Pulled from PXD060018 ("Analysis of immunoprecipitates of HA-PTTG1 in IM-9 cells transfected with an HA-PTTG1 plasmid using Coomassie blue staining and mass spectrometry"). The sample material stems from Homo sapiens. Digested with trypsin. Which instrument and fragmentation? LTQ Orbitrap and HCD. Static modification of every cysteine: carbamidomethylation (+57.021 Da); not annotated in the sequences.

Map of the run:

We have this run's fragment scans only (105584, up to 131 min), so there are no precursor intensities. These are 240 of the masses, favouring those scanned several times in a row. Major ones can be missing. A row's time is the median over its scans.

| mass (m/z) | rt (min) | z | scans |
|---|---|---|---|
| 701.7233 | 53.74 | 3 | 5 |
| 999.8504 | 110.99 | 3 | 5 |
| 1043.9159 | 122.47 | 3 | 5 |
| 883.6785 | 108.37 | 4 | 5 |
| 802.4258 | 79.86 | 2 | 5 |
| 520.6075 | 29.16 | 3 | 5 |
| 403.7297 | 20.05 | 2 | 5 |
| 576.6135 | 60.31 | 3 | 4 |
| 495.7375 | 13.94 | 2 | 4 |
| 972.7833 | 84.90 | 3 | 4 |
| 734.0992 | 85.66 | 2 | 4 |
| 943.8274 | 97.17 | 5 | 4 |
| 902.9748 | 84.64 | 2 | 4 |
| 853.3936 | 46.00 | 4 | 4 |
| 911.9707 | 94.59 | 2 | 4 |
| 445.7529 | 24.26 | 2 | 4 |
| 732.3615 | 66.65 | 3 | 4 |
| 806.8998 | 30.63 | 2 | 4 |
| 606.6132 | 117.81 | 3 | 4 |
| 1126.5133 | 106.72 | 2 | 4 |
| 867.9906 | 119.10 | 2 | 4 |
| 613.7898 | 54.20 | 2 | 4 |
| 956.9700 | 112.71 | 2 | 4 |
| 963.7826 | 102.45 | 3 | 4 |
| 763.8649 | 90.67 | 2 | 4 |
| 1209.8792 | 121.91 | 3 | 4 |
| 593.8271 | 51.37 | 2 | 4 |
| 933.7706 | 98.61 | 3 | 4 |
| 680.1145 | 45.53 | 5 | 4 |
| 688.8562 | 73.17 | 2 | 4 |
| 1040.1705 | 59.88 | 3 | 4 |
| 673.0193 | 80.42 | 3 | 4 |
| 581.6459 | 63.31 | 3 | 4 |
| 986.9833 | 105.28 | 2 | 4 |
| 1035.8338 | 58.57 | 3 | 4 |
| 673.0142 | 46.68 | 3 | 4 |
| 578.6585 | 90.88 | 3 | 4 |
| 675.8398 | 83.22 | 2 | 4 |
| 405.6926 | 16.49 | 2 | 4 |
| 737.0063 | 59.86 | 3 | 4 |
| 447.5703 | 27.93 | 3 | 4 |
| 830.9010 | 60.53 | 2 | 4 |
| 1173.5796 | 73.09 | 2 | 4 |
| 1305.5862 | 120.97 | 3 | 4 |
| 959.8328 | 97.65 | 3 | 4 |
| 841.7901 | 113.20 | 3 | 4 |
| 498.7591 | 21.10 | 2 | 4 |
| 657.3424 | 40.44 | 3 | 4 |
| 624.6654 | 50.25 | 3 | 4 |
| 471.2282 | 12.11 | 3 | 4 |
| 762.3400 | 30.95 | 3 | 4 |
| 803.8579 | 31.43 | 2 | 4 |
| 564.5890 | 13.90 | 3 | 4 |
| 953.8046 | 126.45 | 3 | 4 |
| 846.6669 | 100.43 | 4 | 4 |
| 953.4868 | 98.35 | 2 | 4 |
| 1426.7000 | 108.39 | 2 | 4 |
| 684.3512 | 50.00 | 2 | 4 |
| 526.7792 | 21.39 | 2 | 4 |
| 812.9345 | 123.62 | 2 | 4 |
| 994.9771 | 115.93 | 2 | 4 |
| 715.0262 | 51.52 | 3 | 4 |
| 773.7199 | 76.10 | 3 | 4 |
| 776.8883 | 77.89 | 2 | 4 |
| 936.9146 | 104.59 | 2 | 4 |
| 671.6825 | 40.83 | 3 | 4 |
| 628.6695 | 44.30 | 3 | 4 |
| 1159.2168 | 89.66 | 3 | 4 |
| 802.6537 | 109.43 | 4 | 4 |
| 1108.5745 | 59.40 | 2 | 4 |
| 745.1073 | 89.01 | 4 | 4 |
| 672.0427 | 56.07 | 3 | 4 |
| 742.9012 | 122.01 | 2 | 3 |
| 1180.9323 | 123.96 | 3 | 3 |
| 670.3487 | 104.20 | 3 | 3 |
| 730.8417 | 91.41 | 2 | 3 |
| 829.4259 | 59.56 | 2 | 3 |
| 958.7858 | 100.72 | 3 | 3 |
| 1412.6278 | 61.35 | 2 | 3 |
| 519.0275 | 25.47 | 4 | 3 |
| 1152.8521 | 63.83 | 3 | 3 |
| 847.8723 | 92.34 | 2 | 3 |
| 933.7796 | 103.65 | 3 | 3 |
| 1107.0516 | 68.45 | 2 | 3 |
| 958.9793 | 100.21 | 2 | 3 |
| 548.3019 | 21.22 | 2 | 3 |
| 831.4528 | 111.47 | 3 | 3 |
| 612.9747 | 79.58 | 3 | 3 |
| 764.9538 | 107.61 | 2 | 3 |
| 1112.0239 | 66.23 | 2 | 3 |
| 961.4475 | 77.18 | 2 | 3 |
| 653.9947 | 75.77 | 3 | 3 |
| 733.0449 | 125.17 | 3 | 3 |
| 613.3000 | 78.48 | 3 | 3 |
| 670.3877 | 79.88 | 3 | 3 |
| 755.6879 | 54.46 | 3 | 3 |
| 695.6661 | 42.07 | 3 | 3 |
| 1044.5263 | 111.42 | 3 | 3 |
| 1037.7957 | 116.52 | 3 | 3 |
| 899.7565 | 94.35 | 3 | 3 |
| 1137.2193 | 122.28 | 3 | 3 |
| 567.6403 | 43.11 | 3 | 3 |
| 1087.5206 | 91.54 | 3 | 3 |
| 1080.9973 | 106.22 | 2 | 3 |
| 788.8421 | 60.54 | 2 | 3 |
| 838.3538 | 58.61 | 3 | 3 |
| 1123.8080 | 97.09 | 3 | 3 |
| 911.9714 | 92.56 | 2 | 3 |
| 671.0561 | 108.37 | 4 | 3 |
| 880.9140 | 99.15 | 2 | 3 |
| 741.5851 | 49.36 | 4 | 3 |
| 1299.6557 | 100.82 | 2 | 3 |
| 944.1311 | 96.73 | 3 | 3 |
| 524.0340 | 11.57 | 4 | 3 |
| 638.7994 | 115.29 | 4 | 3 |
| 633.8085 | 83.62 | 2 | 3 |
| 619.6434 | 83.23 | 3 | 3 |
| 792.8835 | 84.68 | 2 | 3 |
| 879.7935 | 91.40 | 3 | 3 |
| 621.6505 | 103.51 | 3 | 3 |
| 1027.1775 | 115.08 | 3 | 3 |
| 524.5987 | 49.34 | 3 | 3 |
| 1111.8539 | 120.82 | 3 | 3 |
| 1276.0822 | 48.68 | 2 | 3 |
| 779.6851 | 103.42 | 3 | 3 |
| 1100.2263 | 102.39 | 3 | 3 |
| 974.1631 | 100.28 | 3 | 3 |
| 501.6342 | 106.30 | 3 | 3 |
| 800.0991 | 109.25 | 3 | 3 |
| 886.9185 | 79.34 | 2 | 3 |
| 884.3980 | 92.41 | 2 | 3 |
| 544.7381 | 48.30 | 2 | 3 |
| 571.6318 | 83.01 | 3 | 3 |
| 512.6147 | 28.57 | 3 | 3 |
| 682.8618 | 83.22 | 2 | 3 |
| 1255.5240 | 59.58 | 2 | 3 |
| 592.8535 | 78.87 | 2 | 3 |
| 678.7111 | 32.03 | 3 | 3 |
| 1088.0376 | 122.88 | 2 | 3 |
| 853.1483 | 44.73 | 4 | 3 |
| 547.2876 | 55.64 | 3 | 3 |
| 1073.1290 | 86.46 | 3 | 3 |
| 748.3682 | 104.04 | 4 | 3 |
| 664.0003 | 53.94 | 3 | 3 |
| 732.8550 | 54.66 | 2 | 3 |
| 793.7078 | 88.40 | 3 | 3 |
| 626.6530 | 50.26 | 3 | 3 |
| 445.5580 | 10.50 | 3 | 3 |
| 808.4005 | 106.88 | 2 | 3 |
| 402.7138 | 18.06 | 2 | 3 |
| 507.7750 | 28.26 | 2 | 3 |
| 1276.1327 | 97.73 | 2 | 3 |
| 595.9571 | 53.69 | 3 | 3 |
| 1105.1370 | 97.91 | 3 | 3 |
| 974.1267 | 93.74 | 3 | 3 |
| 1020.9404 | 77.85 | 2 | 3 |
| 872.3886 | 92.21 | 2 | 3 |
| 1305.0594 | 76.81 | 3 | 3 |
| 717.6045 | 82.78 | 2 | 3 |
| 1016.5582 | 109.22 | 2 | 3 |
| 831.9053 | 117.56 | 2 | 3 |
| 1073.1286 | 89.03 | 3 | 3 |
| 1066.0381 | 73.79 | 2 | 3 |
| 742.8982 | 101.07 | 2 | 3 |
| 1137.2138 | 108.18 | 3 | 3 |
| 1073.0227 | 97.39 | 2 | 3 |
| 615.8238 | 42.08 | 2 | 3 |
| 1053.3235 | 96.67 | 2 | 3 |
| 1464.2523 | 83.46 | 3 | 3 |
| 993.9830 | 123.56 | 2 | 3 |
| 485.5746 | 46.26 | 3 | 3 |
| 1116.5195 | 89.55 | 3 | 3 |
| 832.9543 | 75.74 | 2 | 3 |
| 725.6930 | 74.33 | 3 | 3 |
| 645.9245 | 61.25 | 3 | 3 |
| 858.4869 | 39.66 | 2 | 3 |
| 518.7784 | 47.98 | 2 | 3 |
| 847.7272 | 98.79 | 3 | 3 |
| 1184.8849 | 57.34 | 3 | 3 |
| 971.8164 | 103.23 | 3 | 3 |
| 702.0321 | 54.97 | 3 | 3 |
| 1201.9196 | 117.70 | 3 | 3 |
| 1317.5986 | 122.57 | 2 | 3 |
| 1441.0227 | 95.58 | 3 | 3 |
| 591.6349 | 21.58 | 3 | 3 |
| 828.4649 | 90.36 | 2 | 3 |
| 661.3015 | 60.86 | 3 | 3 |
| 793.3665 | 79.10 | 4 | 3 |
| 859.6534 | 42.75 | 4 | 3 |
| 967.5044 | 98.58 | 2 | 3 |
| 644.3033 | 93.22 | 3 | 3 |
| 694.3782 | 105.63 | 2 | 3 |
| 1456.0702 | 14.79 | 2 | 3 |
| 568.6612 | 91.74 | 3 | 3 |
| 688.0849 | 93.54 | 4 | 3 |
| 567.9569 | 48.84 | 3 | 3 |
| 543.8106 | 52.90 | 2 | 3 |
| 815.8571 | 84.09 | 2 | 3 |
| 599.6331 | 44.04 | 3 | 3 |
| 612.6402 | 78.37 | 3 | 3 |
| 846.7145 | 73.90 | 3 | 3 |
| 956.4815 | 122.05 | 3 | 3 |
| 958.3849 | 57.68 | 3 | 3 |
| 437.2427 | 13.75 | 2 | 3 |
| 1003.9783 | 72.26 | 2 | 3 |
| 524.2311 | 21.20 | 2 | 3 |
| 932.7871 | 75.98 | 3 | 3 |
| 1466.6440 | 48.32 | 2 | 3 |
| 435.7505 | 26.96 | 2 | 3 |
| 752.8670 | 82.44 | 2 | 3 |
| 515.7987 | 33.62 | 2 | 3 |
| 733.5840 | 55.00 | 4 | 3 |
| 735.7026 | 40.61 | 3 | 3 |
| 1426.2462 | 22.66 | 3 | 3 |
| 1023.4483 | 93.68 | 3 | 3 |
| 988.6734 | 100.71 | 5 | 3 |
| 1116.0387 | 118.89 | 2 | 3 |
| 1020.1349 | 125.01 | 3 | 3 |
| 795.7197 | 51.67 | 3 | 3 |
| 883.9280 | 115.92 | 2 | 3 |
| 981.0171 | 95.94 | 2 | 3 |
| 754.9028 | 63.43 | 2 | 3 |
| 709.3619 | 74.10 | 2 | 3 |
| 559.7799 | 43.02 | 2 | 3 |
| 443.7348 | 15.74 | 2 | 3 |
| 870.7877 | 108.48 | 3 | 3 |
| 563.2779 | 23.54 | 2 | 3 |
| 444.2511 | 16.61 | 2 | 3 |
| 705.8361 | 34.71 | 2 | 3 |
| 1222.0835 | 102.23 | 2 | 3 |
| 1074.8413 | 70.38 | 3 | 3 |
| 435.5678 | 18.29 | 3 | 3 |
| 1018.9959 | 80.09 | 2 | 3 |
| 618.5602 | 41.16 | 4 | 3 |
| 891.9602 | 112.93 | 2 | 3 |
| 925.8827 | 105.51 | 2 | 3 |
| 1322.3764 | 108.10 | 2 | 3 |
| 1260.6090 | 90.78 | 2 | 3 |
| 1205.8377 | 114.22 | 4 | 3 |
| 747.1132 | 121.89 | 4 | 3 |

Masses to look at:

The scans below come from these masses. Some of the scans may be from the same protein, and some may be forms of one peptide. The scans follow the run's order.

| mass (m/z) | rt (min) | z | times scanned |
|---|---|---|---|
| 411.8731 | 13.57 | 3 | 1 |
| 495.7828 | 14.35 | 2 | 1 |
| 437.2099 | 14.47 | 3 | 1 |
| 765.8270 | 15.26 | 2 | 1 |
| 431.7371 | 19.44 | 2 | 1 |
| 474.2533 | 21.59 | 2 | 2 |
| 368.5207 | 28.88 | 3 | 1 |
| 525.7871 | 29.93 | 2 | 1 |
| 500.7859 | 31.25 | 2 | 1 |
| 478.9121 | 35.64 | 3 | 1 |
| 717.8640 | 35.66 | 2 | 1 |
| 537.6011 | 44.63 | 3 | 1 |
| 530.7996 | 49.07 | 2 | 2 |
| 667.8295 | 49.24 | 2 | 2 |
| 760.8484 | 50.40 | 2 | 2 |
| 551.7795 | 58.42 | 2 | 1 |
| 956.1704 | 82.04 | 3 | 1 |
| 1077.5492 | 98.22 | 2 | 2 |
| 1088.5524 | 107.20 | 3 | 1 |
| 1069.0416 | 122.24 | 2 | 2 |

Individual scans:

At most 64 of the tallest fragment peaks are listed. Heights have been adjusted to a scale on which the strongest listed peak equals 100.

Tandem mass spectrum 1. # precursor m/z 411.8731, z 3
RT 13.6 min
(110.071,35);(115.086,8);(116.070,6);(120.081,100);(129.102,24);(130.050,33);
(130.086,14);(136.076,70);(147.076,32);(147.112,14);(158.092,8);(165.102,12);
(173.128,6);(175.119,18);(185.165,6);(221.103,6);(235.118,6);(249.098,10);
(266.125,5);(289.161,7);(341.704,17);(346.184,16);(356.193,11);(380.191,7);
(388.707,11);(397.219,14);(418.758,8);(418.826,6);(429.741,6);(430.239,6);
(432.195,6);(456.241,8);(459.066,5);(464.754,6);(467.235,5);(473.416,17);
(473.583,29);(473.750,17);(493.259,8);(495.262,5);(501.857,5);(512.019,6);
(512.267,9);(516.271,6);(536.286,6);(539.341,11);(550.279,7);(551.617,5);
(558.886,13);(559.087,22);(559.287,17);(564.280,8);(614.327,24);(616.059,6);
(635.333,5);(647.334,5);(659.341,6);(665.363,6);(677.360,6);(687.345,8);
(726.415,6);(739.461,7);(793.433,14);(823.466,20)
Possible sequences: {"KAHLTNQYMQ": "45%", "anything else": "55%"}
From: Polyadenylate-binding protein 4 (PABPC4, Q13310), if the peptide is right
Fragment assignments: 110.071 [immonium H]; 130.050 [y1-NH3]; 136.076 [immonium Y]; 147.076 [y1]; 388.707 [b7-NH3++]; 397.219 [b7++]; 665.363 [b6]; 793.433 [b7]

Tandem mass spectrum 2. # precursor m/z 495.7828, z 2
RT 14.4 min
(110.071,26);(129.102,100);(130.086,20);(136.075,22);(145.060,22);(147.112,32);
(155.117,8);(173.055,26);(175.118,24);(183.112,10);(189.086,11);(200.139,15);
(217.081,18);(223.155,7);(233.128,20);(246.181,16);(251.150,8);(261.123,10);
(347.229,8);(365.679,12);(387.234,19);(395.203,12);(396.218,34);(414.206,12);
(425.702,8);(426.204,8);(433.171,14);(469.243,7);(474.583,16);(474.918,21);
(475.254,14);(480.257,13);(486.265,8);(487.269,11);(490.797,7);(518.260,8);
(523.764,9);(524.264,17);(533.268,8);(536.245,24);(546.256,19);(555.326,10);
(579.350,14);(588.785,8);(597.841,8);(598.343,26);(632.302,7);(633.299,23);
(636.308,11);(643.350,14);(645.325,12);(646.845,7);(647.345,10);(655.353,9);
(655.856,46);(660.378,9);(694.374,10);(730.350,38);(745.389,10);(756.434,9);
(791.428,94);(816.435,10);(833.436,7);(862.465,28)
Possible sequences: {"KAPDGYIVK": "99%"}
From: ATP-dependent RNA helicase DDX1 (DDX1, Q92499)
Fragment assignments: 129.102 [y1-H2O]; 130.086 [y1-NH3]; 136.075 [immonium Y]; 147.112 [y1]; 183.112 [b2-NH3]; 200.139 [b2]; 246.181 [y2]; 396.218 [y7++]; 433.171 [int(PDGY)]; 469.243 [b5]; 487.269 [parent-NH3++]; 546.256 [int(PDGYI)]; 579.350 [y5]; 632.302 [b6]; 645.325 [int(PDGYIV)]; 694.374 [y6]; 745.389 [b7]; 791.428 [y7]; 862.465 [y8]

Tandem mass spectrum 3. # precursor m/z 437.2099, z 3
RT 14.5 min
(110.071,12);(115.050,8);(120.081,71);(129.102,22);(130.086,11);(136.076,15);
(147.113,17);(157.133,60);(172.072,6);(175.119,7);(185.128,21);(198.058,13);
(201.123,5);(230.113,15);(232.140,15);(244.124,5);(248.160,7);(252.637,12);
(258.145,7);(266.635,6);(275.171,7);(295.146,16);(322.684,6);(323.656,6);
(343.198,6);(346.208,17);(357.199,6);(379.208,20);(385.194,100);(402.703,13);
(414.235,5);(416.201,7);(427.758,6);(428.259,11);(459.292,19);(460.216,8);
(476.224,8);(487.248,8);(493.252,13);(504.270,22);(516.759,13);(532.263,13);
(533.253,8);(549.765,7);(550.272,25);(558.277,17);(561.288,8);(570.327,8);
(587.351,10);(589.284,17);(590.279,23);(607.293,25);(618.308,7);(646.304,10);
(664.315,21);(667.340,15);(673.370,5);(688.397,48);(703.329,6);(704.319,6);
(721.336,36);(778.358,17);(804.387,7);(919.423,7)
Possible sequences: {"GGFNRGGGGGGFNR": "98%"}
From: H/ACA ribonucleoprotein complex subunit 1 (GAR1, Q9NY12)
Fragment assignments: 115.050 [b2]; 120.081 [immonium F]; 172.072 [int(GGG)]; 175.119 [y1]; 266.635 [b5++]; 295.146 [b6++]; 323.656 [b7++]; 385.194 [int(NRGG)]; 476.224 [y4-NH3]; 493.252 [y4]; 504.270 [a5]; 532.263 [b5]; 550.272 [y5]; 561.288 [a6]; 589.284 [b6]; 607.293 [y6]; 618.308 [a7]; 646.304 [b7]; 664.315 [y7]; 703.329 [b8]; 721.336 [y8]; 778.358 [y9]
Probable second peptide in the scan: ALTQIAQK, charge 2, m/z 436.76; its peaks: 147.113 [y1]; 185.128 [b2]; 275.171 [y2]; 346.208 [y3]; 414.235 [b4]; 459.292 [y4]; 587.351 [y5]; 688.397 [y6]

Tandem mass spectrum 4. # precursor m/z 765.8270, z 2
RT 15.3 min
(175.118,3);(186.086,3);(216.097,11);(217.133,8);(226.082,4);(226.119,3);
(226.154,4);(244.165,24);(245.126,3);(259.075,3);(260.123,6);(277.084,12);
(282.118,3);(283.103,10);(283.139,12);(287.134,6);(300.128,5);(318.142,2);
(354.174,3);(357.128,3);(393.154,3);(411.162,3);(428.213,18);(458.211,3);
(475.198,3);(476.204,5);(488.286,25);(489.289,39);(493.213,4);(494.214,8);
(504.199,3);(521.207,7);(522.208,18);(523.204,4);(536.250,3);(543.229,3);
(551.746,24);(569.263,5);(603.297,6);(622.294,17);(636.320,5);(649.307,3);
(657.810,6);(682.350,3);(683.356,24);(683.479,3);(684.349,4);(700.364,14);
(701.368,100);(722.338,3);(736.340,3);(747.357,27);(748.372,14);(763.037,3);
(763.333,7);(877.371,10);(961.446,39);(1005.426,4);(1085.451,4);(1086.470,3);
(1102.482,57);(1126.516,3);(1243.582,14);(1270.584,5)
Possible sequences: {"ENGQPQNCGGQWR": "99%"}
From: Filaggrin-2 (FLG2, Q5D862), a common contaminant
Fragment assignments: 175.118 [y1]; 216.097 [a2]; 226.082 [b2-H2O]; 283.103 [b3-H2O]; 283.139 [int(GQP)]; 300.128 [int(NGQ)]; 354.174 [int(QPQ)]; 411.162 [b4-H2O]; 543.229 [y9-NH3++]; 551.746 [y9++]; 603.297 [y5]; 763.333 [y6]; 877.371 [y7]; 1005.426 [y8]; 1085.451 [y9-NH3]; 1102.482 [y9]

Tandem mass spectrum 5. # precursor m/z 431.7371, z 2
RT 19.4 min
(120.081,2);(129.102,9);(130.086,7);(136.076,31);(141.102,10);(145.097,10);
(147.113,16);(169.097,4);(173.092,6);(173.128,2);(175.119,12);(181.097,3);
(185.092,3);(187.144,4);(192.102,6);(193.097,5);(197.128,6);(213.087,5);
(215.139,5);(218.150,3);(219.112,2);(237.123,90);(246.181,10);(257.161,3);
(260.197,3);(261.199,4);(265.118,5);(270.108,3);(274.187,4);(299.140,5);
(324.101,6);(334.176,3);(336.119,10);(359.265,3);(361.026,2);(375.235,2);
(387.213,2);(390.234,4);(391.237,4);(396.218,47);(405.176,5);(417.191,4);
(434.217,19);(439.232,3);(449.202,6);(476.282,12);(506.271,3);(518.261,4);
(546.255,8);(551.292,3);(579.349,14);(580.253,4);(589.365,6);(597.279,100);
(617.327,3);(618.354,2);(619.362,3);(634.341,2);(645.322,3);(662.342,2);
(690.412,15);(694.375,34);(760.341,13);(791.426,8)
Relative to scan 2, the neutral mass is about 128.09 Da lighter. Recurring here: that scan's y1, y2, y5, y6, y7 and y7++.
Possible sequences: {"APDGYIVK": "99%"}
From: ATP-dependent RNA helicase DDX1 (DDX1, Q92499)
Fragment assignments: 129.102 [y1-H2O]; 130.086 [y1-NH3]; 136.076 [immonium Y]; 141.102 [a2]; 147.113 [y1]; 169.097 [b2]; 246.181 [y2]; 270.108 [int(PDG)]; 334.176 [int(GYI)]; 336.119 [int(DGY)]; 359.265 [y3]; 387.213 [y7-H2O++]; 396.218 [y7++]; 449.202 [int(DGYI)]; 546.255 [int(PDGYI)]; 579.349 [y5]; 645.322 [int(PDGYIV)]; 694.375 [y6]; 791.426 [y7]

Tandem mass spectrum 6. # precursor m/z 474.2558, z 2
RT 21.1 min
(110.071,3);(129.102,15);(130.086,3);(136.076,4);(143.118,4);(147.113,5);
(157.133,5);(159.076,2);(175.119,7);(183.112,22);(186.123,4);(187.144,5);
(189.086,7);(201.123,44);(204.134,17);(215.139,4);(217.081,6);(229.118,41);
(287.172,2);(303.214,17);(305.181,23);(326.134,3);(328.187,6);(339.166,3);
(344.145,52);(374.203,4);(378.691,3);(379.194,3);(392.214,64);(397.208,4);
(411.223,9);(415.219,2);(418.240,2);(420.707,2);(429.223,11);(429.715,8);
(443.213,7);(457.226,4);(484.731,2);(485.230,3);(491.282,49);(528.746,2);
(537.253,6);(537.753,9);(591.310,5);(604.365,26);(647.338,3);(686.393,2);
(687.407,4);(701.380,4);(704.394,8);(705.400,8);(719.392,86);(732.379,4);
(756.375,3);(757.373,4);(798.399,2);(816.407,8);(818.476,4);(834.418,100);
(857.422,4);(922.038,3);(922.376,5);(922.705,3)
Possible sequences: {"LDDLVSTGK": "99%"}
From: ATP-dependent RNA helicase DDX1 (DDX1, Q92499)
Fragment assignments: 129.102 [y1-H2O]; 130.086 [y1-NH3]; 147.113 [y1]; 159.076 [int(TG)]; 186.123 [y2-H2O]; 189.086 [int(ST)]; 201.123 [a2]; 204.134 [y2]; 229.118 [b2]; 287.172 [y3-H2O]; 305.181 [y3]; 326.134 [b3-H2O]; 328.187 [int(DLV)]; 344.145 [b3]; 374.203 [y4-H2O]; 392.214 [y4]; 415.219 [int(DLVS)]; 443.213 [int(DDLV)]; 457.226 [b4]; 491.282 [y5]; 604.365 [y6]; 701.380 [y7-H2O]; 719.392 [y7]; 816.407 [y8-H2O]; 834.418 [y8]
Probable second peptide in the scan: GLKYELISETGGSHDKR, charge 4, m/z 473.25; its peaks: 175.119 [y1]; 303.214 [y2]; 418.240 [y3]; 591.310 [b5]; 704.394 [b6]; 756.375 [y7]; 857.422 [y8]

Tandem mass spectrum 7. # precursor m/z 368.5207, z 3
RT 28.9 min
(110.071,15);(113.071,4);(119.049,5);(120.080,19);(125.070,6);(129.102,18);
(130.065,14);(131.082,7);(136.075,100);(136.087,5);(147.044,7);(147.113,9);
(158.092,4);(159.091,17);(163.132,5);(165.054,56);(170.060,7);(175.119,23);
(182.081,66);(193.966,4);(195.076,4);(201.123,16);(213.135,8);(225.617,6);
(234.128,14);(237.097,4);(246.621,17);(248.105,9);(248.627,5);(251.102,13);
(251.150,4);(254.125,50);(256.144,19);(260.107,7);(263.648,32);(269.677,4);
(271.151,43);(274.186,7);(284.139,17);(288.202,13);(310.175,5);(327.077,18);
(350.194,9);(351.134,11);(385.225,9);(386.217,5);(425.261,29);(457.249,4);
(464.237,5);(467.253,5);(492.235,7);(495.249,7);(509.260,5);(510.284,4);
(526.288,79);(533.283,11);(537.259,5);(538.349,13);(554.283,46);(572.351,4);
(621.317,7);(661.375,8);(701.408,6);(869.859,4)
Possible sequences: {"GTEDYIHIR": "80%", "anything else": "20%"}
From: Eukaryotic translation initiation factor 1 (EIF1, P41567) (or a close relative), if the peptide is right
Fragment assignments: 110.071 [immonium H]; 131.082 [a2]; 136.075 [immonium Y]; 158.092 [y1-NH3]; 175.119 [y1]; 213.135 [y3++]; 269.677 [y4++]; 288.202 [y2]; 425.261 [y3]; 464.237 [y7-H2O++]; 538.349 [y4]; 701.408 [y5]

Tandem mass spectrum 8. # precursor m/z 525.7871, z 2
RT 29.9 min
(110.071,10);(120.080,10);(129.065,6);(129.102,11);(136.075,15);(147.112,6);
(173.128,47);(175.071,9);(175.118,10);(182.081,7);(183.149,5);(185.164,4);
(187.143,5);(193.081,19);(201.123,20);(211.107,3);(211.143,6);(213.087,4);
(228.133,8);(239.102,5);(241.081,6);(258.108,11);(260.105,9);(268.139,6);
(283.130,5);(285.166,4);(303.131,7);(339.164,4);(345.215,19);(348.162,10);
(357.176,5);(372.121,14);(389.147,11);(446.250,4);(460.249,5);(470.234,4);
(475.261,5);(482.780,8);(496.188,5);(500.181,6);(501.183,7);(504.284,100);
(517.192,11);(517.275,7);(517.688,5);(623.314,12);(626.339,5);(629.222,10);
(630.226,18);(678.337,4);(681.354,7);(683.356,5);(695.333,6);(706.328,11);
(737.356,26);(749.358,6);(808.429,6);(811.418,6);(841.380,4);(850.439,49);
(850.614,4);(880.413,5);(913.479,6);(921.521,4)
Possible sequences: {"TVINYDVAR": "90%"}
From: ATP-dependent RNA helicase DDX42 (DDX42, Q86XP3)
Fragment assignments: 136.075 [immonium Y]; 173.128 [a2]; 175.118 [y1]; 201.123 [b2]; 460.249 [y4]; 475.261 [y8++]; 623.314 [y5]; 737.356 [y6]; 850.439 [y7]

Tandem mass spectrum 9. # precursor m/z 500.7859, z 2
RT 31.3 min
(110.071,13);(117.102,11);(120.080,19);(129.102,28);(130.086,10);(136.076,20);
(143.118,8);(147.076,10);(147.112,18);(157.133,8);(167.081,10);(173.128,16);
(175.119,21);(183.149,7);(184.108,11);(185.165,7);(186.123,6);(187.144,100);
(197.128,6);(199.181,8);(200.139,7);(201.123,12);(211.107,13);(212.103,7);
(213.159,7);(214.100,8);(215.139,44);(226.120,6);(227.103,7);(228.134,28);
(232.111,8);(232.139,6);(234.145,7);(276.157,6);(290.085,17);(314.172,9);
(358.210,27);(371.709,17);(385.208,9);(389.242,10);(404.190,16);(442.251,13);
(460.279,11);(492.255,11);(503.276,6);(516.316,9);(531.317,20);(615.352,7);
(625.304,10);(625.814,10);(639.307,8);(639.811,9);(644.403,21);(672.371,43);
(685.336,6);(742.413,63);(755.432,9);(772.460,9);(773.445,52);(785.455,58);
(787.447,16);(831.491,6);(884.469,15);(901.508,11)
Possible sequences: {"VQELAALEK": "99%"}
From: ATP-dependent RNA helicase DDX1 (DDX1, Q92499)
Fragment assignments: 129.102 [y1-H2O]; 130.086 [y1-NH3]; 147.112 [y1]; 200.139 [a2]; 211.107 [b2-NH3]; 228.134 [b2]; 276.157 [y2]; 314.172 [int(ELA)]; 385.208 [int(ELAA)]; 389.242 [y3]; 442.251 [y8-H2O++]; 460.279 [y4]; 531.317 [y5]; 644.403 [y6]; 755.432 [y7-H2O]; 773.445 [y7]; 884.469 [y8-NH3]; 901.508 [y8]

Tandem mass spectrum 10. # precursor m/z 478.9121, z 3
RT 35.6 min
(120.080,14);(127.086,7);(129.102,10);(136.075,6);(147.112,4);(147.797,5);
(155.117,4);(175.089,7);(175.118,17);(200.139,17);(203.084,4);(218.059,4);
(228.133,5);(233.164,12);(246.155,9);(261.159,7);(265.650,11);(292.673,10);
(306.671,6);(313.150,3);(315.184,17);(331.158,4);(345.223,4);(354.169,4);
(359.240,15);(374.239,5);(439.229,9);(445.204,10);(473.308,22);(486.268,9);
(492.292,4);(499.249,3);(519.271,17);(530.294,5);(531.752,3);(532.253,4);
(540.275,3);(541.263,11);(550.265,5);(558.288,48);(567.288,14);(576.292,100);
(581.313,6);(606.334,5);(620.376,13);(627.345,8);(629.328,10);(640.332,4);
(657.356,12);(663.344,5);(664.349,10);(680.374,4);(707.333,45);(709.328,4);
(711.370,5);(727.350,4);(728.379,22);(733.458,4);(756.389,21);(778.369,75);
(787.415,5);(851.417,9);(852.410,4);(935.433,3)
Possible sequences: {"SDKNLVAMGCLAR": "99%"}
Fragment assignments: 175.089 [int(AM-CO)]; 175.118 [y1]; 200.139 [int(NL-CO)]; 203.084 [int(AM)]; 218.059 [int(GC)]; 228.133 [int(NL)]; 246.155 [y2]; 313.150 [b3-H2O]; 331.158 [b3]; 354.169 [y6++]; 359.240 [y3]; 445.204 [b4]; 519.271 [y4]; 530.294 [a5]; 540.275 [b5-H2O]; 541.263 [b5-NH3]; 558.288 [b5]; 576.292 [y5]; 640.332 [b6-NH3]; 657.356 [b6]; 707.333 [y6]; 711.370 [b7-NH3]; 778.369 [y7]

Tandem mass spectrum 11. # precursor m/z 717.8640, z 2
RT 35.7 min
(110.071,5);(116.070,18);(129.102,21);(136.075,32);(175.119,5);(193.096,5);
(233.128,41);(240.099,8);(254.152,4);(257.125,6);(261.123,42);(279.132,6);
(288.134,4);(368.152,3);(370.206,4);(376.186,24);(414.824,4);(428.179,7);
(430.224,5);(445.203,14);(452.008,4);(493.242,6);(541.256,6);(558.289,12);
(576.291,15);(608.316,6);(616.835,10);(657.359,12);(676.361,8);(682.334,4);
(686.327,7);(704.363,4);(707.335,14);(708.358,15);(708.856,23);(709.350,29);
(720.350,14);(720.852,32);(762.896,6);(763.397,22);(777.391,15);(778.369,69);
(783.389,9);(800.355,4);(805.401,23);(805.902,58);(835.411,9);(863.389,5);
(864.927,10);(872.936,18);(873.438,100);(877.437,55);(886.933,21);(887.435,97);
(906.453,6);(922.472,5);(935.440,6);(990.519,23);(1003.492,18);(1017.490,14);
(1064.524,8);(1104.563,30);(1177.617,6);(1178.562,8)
The same neutral mass as scan 10, at another charge and at about the same time. Recurring here: scan 10's b4, b5, b6, y1, y5, y6 and y7.
Possible sequences: {"SDKNLVAMGCLAR": "99%"}
Fragment assignments: 175.119 [y1]; 428.179 [b4-NH3]; 430.224 [b8++]; 445.203 [b4]; 541.256 [b5-NH3]; 558.289 [b5]; 576.291 [y5]; 608.316 [y11-NH3++]; 616.835 [y11++]; 657.359 [b6]; 707.335 [y6]; 708.856 [parent-H2O++]; 709.350 [parent-NH3++]; 778.369 [y7]; 877.437 [y8]; 990.519 [y9]; 1104.563 [y10]

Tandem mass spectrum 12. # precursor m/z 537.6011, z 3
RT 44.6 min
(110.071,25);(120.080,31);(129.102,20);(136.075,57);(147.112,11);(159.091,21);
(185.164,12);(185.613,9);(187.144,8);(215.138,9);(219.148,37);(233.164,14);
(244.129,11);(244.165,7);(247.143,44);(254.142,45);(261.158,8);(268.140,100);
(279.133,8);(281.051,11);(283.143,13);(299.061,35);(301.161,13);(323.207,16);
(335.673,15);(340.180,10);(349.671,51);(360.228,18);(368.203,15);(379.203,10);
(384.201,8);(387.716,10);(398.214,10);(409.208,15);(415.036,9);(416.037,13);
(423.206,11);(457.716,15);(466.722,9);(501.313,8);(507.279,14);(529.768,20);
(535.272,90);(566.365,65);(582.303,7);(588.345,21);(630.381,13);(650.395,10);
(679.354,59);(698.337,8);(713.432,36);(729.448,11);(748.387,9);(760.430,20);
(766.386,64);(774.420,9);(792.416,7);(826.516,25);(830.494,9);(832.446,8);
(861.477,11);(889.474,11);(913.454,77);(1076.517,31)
Possible sequences: {"RGSPHYFSPFRPY": "99%"}
From: Serine/arginine-rich splicing factor 9 (SRSF9, Q13242)
Fragment assignments: 110.071 [immonium H]; 120.080 [immonium F]; 136.075 [immonium Y]; 268.140 [b5++]; 279.133 [y2]; 283.143 [y4-NH3++]; 301.161 [b3]; 340.180 [y5++]; 349.671 [b6++]; 398.214 [b4]; 423.206 [b7++]; 457.716 [b8-H2O++]; 466.722 [b8++]; 507.279 [a5]; 535.272 [b5]; 582.303 [y4]; 679.354 [y5]; 698.337 [b6]; 766.386 [y6]; 913.454 [y7]; 1076.517 [y8]

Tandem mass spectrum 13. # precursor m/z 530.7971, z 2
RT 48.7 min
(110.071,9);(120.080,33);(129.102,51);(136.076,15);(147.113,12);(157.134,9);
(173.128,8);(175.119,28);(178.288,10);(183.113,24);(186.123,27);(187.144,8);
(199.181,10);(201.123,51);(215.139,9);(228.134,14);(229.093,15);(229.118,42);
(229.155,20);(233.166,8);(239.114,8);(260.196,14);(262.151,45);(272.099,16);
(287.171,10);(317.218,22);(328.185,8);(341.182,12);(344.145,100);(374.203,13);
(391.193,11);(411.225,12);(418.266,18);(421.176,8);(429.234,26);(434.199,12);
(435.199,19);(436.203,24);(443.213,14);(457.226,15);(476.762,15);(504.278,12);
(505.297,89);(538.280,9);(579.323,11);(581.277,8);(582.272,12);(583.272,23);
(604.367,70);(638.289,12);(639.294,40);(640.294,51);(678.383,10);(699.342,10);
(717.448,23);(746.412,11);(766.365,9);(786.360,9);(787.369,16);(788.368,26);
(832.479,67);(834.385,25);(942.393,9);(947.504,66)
Against scan 6, the neutral mass is about 113.08 Da heavier. Recurring here: scan 6's b2, b3 and b4. Shifted by that mass: scan 6's y1 to 260.196 (y2 here), y2 to 317.218 (y3 here), y3 to 418.266 (y4 here), y4 to 505.297 (y5 here), y5 to 604.367 (y6 here).
Possible sequences: {"LDDLVSTGKL": "99%"}
From: ATP-dependent RNA helicase DDX1 (DDX1, Q92499)
Fragment assignments: 186.123 [int(GK)]; 201.123 [a2]; 229.118 [b2]; 260.196 [y2]; 287.171 [int(TGK)]; 317.218 [y3]; 328.185 [int(DLV)]; 344.145 [b3]; 374.203 [int(STGK)]; 418.266 [y4]; 429.234 [a4]; 443.213 [int(DDLV)]; 457.226 [b4]; 505.297 [y5]; 604.367 [y6]; 717.448 [y7]; 832.479 [y8]; 947.504 [y9]

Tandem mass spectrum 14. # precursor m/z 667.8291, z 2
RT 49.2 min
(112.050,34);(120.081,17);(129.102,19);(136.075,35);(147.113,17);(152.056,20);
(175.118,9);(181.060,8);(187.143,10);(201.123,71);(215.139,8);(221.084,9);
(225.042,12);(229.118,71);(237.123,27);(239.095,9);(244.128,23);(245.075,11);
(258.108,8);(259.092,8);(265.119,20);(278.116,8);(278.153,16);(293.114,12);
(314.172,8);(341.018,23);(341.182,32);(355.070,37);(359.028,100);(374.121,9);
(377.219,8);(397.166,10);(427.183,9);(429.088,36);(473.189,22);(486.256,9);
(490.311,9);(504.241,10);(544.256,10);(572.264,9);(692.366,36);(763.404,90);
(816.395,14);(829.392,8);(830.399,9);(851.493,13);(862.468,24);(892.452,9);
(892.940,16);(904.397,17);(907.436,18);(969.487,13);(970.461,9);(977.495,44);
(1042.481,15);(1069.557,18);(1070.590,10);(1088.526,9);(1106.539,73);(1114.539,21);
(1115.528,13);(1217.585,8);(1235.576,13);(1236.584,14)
Possible sequences: {"VEEDVASDLVMK": "99%"}
From: UDP-glucose:glycoprotein glucosyltransferase 1 (UGGT1, Q9NYU2)
Fragment assignments: 129.102 [y1-H2O]; 147.113 [y1]; 201.123 [a2]; 229.118 [b2]; 278.153 [y2]; 374.121 [int(EED)]; 377.219 [y3]; 473.189 [b4]; 490.311 [y4]; 572.264 [b5]; 692.366 [y6]; 763.404 [y7]; 862.468 [y8]; 977.495 [y9]; 1088.526 [y10-H2O]; 1106.539 [y10]; 1217.585 [y11-H2O]; 1235.576 [y11]; 1236.584 [y11 13C]

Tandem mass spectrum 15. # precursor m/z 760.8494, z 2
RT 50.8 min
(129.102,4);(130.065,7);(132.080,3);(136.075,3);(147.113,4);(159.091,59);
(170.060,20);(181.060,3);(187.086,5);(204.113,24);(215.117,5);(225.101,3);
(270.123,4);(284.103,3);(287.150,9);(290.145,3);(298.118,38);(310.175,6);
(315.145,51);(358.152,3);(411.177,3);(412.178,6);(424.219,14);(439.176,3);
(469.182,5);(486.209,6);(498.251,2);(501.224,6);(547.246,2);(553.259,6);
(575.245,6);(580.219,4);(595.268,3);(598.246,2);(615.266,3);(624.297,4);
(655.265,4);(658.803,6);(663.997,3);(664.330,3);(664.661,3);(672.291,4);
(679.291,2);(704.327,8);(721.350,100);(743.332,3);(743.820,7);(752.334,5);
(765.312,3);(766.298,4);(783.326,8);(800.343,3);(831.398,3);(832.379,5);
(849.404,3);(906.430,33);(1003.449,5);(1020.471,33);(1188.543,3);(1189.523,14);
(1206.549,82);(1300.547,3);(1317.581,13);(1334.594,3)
Possible sequences: {"WQWNGQPAENYK": "99%"}
Fragment assignments: 129.102 [y1-H2O]; 136.075 [immonium Y]; 147.113 [y1]; 159.091 [immonium W]; 287.150 [a2]; 298.118 [b2-NH3]; 310.175 [y2]; 315.145 [b2]; 358.152 [int(WNG)]; 412.178 [int(PAEN)]; 424.219 [y3]; 486.209 [int(QWNG)]; 501.224 [b3]; 553.259 [y4]; 575.245 [int(PAENY)]; 595.268 [y10-NH3++]; 615.266 [b4]; 624.297 [y5]; 655.265 [b5-NH3]; 658.803 [y11-H2O++]; 672.291 [b5]; 704.327 [y6-NH3]; 721.350 [y6]; 752.334 [parent-NH3++]; 783.326 [b6-NH3]; 800.343 [b6]; 831.398 [y7-H2O]; 832.379 [y7-NH3]; 849.404 [y7]; 906.430 [y8]; 1003.449 [y9-NH3]; 1020.471 [y9]; 1188.543 [y10-H2O]; 1189.523 [y10-NH3]; 1206.549 [y10]; 1317.581 [y11-NH3]

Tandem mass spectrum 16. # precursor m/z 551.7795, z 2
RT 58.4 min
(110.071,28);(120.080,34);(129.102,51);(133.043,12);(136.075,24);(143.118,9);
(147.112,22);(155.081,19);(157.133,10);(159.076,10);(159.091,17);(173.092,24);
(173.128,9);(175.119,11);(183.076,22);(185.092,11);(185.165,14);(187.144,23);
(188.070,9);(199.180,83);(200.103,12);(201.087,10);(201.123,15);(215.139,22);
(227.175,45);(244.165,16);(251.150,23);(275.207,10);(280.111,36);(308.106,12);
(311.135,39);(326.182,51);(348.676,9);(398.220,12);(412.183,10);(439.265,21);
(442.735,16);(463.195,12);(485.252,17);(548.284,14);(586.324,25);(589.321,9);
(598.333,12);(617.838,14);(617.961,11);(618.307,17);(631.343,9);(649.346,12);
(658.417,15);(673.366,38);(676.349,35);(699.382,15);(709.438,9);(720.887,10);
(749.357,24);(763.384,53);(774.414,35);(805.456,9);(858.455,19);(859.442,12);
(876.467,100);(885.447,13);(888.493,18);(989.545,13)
Possible sequences: {"EAQTSFLHLG": "99%"}
From: ATP-dependent RNA helicase DDX1 (DDX1, Q92499)
Fragment assignments: 110.071 [immonium H]; 120.080 [immonium F]; 173.092 [a2]; 183.076 [b2-H2O]; 201.087 [b2]; 311.135 [b3-H2O]; 326.182 [y3]; 398.220 [int(FLH)]; 412.183 [b4-H2O]; 439.265 [y4]; 442.735 [y8-H2O++]; 485.252 [int(SFLH)]; 673.366 [y6]; 774.414 [y7]; 885.447 [y8-NH3]

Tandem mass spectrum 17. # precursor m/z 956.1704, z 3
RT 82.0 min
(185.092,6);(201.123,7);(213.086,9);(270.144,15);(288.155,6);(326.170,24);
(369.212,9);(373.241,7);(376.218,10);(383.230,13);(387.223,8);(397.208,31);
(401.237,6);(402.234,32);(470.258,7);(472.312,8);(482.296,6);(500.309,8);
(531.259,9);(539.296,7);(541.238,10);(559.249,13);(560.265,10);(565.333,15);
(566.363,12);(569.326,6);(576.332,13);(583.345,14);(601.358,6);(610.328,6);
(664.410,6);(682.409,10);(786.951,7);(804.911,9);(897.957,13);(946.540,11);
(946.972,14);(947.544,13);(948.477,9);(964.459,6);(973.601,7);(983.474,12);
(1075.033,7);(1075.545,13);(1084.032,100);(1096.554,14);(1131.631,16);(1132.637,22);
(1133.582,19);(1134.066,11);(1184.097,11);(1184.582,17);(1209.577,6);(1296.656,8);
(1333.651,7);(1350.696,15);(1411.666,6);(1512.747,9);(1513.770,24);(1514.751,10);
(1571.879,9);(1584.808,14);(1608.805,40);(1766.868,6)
Possible sequences: {"LSSLVTVPSSTWPSQTVICNVAHPASK": "90%"}
Fragment assignments: 185.092 [int(PS)]; 201.123 [b2]; 270.144 [b3-H2O]; 288.155 [b3]; 373.241 [a4]; 383.230 [b4-H2O]; 387.223 [int(SSLV)]; 401.237 [b4]; 402.234 [y4]; 472.312 [a5]; 482.296 [b5-H2O]; 500.309 [b5]; 539.296 [y5]; 559.249 [int(PSSTW)]; 583.345 [b6-H2O]; 601.358 [b6]; 610.328 [y6]; 682.409 [b7-H2O]; 804.911 [y15++]; 897.957 [y16++]; 948.477 [y17++]; 983.474 [y9]; 1075.033 [y20-H2O++]; 1084.032 [y20++]; 1096.554 [y10]; 1133.582 [y21++]; 1184.097 [y22++]; 1296.656 [y12]; 1608.805 [y15]

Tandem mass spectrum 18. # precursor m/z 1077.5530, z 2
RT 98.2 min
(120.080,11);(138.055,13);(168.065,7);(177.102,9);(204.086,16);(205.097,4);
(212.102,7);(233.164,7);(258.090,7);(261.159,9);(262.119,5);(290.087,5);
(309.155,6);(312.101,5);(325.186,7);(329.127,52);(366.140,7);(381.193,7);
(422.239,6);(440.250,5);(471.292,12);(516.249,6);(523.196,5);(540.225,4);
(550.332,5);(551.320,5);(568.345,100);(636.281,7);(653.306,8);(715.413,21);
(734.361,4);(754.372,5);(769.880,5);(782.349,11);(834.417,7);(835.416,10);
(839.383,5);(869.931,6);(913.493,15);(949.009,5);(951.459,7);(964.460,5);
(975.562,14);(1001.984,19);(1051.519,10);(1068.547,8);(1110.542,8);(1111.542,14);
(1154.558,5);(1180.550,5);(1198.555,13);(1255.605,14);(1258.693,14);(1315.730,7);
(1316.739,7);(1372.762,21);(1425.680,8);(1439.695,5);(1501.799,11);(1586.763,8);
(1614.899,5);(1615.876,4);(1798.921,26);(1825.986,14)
Possible sequences: {"CPAPNLEGGPSVFIFPPNIK": "99%"}
Fragment assignments: 120.080 [immonium F]; 212.102 [int(PN)]; 233.164 [int(FI-CO)]; 258.090 [b2]; 261.159 [int(FI)]; 309.155 [int(PPN)]; 325.186 [int(PNL)]; 329.127 [b3]; 422.239 [int(PPNI)]; 471.292 [y4]; 523.196 [b5-NH3]; 540.225 [b5]; 551.320 [y5-NH3]; 568.345 [y5]; 636.281 [b6-NH3]; 653.306 [b6]; 715.413 [y6]; 782.349 [b7]; 913.493 [y17++]; 949.009 [y18++]; 975.562 [y8]; 1068.547 [parent-H2O++]; 1315.730 [y12]; 1316.739 [y12 13C]; 1372.762 [y13]; 1439.695 [b14]; 1501.799 [y14]; 1586.763 [b15]; 1614.899 [y15]; 1825.986 [y17]

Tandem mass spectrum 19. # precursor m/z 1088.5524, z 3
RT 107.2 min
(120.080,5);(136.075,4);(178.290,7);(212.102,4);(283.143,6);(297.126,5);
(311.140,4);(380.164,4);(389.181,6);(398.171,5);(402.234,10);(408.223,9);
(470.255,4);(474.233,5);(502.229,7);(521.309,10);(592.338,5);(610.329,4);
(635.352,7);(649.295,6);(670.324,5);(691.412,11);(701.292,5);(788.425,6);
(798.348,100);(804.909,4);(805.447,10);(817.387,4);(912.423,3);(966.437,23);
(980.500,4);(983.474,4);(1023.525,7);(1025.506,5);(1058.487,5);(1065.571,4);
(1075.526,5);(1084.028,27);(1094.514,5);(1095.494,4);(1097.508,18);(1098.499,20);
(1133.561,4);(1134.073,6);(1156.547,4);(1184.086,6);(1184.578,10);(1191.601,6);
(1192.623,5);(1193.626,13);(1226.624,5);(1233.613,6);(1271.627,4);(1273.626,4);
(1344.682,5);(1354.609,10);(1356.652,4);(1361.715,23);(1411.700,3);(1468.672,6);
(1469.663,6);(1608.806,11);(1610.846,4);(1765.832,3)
Relative to scan 17, this peptide measures about 397.15 Da heavier. Recurring here: that scan's y4, y6, y9, y15, y15++, y20++, y21++ and y22++.
Possible sequences: {"FYSLSSLVTVPSSTWPSQTVICNVAHPASK": "90%"}
Fragment assignments: 120.080 [immonium F]; 136.075 [immonium Y]; 283.143 [a2]; 311.140 [b2]; 380.164 [b3-H2O]; 398.171 [b3]; 402.234 [y4]; 474.233 [int(TVIC)]; 610.329 [y6]; 804.909 [y15++]; 966.437 [y9-NH3]; 980.500 [b9-H2O]; 983.474 [y9]; 1075.526 [y20-NH3++]; 1084.028 [y20++]; 1133.561 [y21++]; 1134.073 [y21++ 13C]; 1184.086 [y22++]; 1184.578 [y22++ 13C]; 1233.613 [y23++]; 1608.806 [y15]

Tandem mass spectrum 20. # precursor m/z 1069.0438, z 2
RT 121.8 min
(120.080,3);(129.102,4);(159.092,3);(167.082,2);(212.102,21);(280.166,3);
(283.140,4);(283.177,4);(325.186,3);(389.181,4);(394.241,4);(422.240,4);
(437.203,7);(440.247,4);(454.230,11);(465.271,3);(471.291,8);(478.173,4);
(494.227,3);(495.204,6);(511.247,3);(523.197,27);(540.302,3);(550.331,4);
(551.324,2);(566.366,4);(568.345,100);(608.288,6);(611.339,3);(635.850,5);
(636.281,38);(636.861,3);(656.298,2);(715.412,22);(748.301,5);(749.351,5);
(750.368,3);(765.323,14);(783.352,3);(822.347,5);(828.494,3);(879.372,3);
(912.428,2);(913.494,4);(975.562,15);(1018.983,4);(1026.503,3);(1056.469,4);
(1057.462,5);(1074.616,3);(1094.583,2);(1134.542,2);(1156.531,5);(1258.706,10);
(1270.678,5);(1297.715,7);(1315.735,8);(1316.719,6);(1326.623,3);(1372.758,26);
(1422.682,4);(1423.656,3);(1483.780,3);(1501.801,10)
Possible sequences: {"CPAPN(-17.03)LEGGPSVFIFPPNIK": "40%", "anything else": "60%"}
Fragment assignments: 120.080 [immonium F]; 129.102 [y1-H2O]; 212.102 [int(PN)]; 325.186 [int(PNI)]; 422.240 [int(PPNI)]; 437.203 [int(PN(-17.03)LE)]; 471.291 [y4]; 495.204 [a5]; 523.197 [b5]; 551.324 [y5-NH3]; 568.345 [y5]; 608.288 [a6]; 636.281 [b6]; 715.412 [y6]; 748.301 [b7-NH3]; 765.323 [b7]; 822.347 [b8]; 828.494 [y7]; 879.372 [b9]; 975.562 [y8]; 1258.706 [y11]; 1297.715 [y12-H2O]; 1315.735 [y12]; 1372.758 [y13]; 1422.682 [b14]; 1483.780 [y14-H2O]; 1501.801 [y14]

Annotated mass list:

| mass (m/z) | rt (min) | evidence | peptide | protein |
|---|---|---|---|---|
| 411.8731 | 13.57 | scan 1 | KAHLTNQYMQ (only a guess) | PABPC4, if the peptide is right |
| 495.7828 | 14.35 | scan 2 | KAPDGYIVK | DDX1 |
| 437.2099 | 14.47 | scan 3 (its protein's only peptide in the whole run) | GGFNRGGGGGGFNR | GAR1 (rests on one peptide) |
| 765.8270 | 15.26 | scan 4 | ENGQPQNCGGQWR | FLG2, a contaminant |
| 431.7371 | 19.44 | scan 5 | APDGYIVK | DDX1 |
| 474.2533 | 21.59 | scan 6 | LDDLVSTGK | DDX1 |
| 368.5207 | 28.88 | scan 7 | GTEDYIHIR (uncertain) | EIF1 (or a close relative), if the peptide is right |
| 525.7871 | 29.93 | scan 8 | TVINYDVAR | DDX42 |
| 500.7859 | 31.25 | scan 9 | VQELAALEK | DDX1 |
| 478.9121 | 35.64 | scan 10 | SDKNLVAMGCLAR | - |
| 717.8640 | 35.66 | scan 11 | SDKNLVAMGCLAR | - |
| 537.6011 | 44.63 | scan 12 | RGSPHYFSPFRPY | SRSF9 |
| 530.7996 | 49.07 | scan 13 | LDDLVSTGKL | DDX1 |
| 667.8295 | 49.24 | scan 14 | VEEDVASDLVMK | UGGT1 |
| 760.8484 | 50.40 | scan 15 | WQWNGQPAENYK | - |
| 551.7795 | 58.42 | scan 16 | EAQTSFLHLG | DDX1 |
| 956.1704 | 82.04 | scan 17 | LSSLVTVPSSTWPSQTVICNVAHPASK | - |
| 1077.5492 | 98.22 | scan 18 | CPAPNLEGGPSVFIFPPNIK | - |
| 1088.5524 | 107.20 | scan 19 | FYSLSSLVTVPSSTWPSQTVICNVAHPASK | - |
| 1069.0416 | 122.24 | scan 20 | CPAPN(-17.03)LEGGPSVFIFPPNIK (only a guess) | - |

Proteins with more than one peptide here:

- Scans 2, 5, 6, 9, 13 and 16: 6 peptides of ATP-dependent RNA helicase DDX1 (DDX1, Q92499). These scans cover residues 260-268, 350-359 and 712-730 of its 740 residues.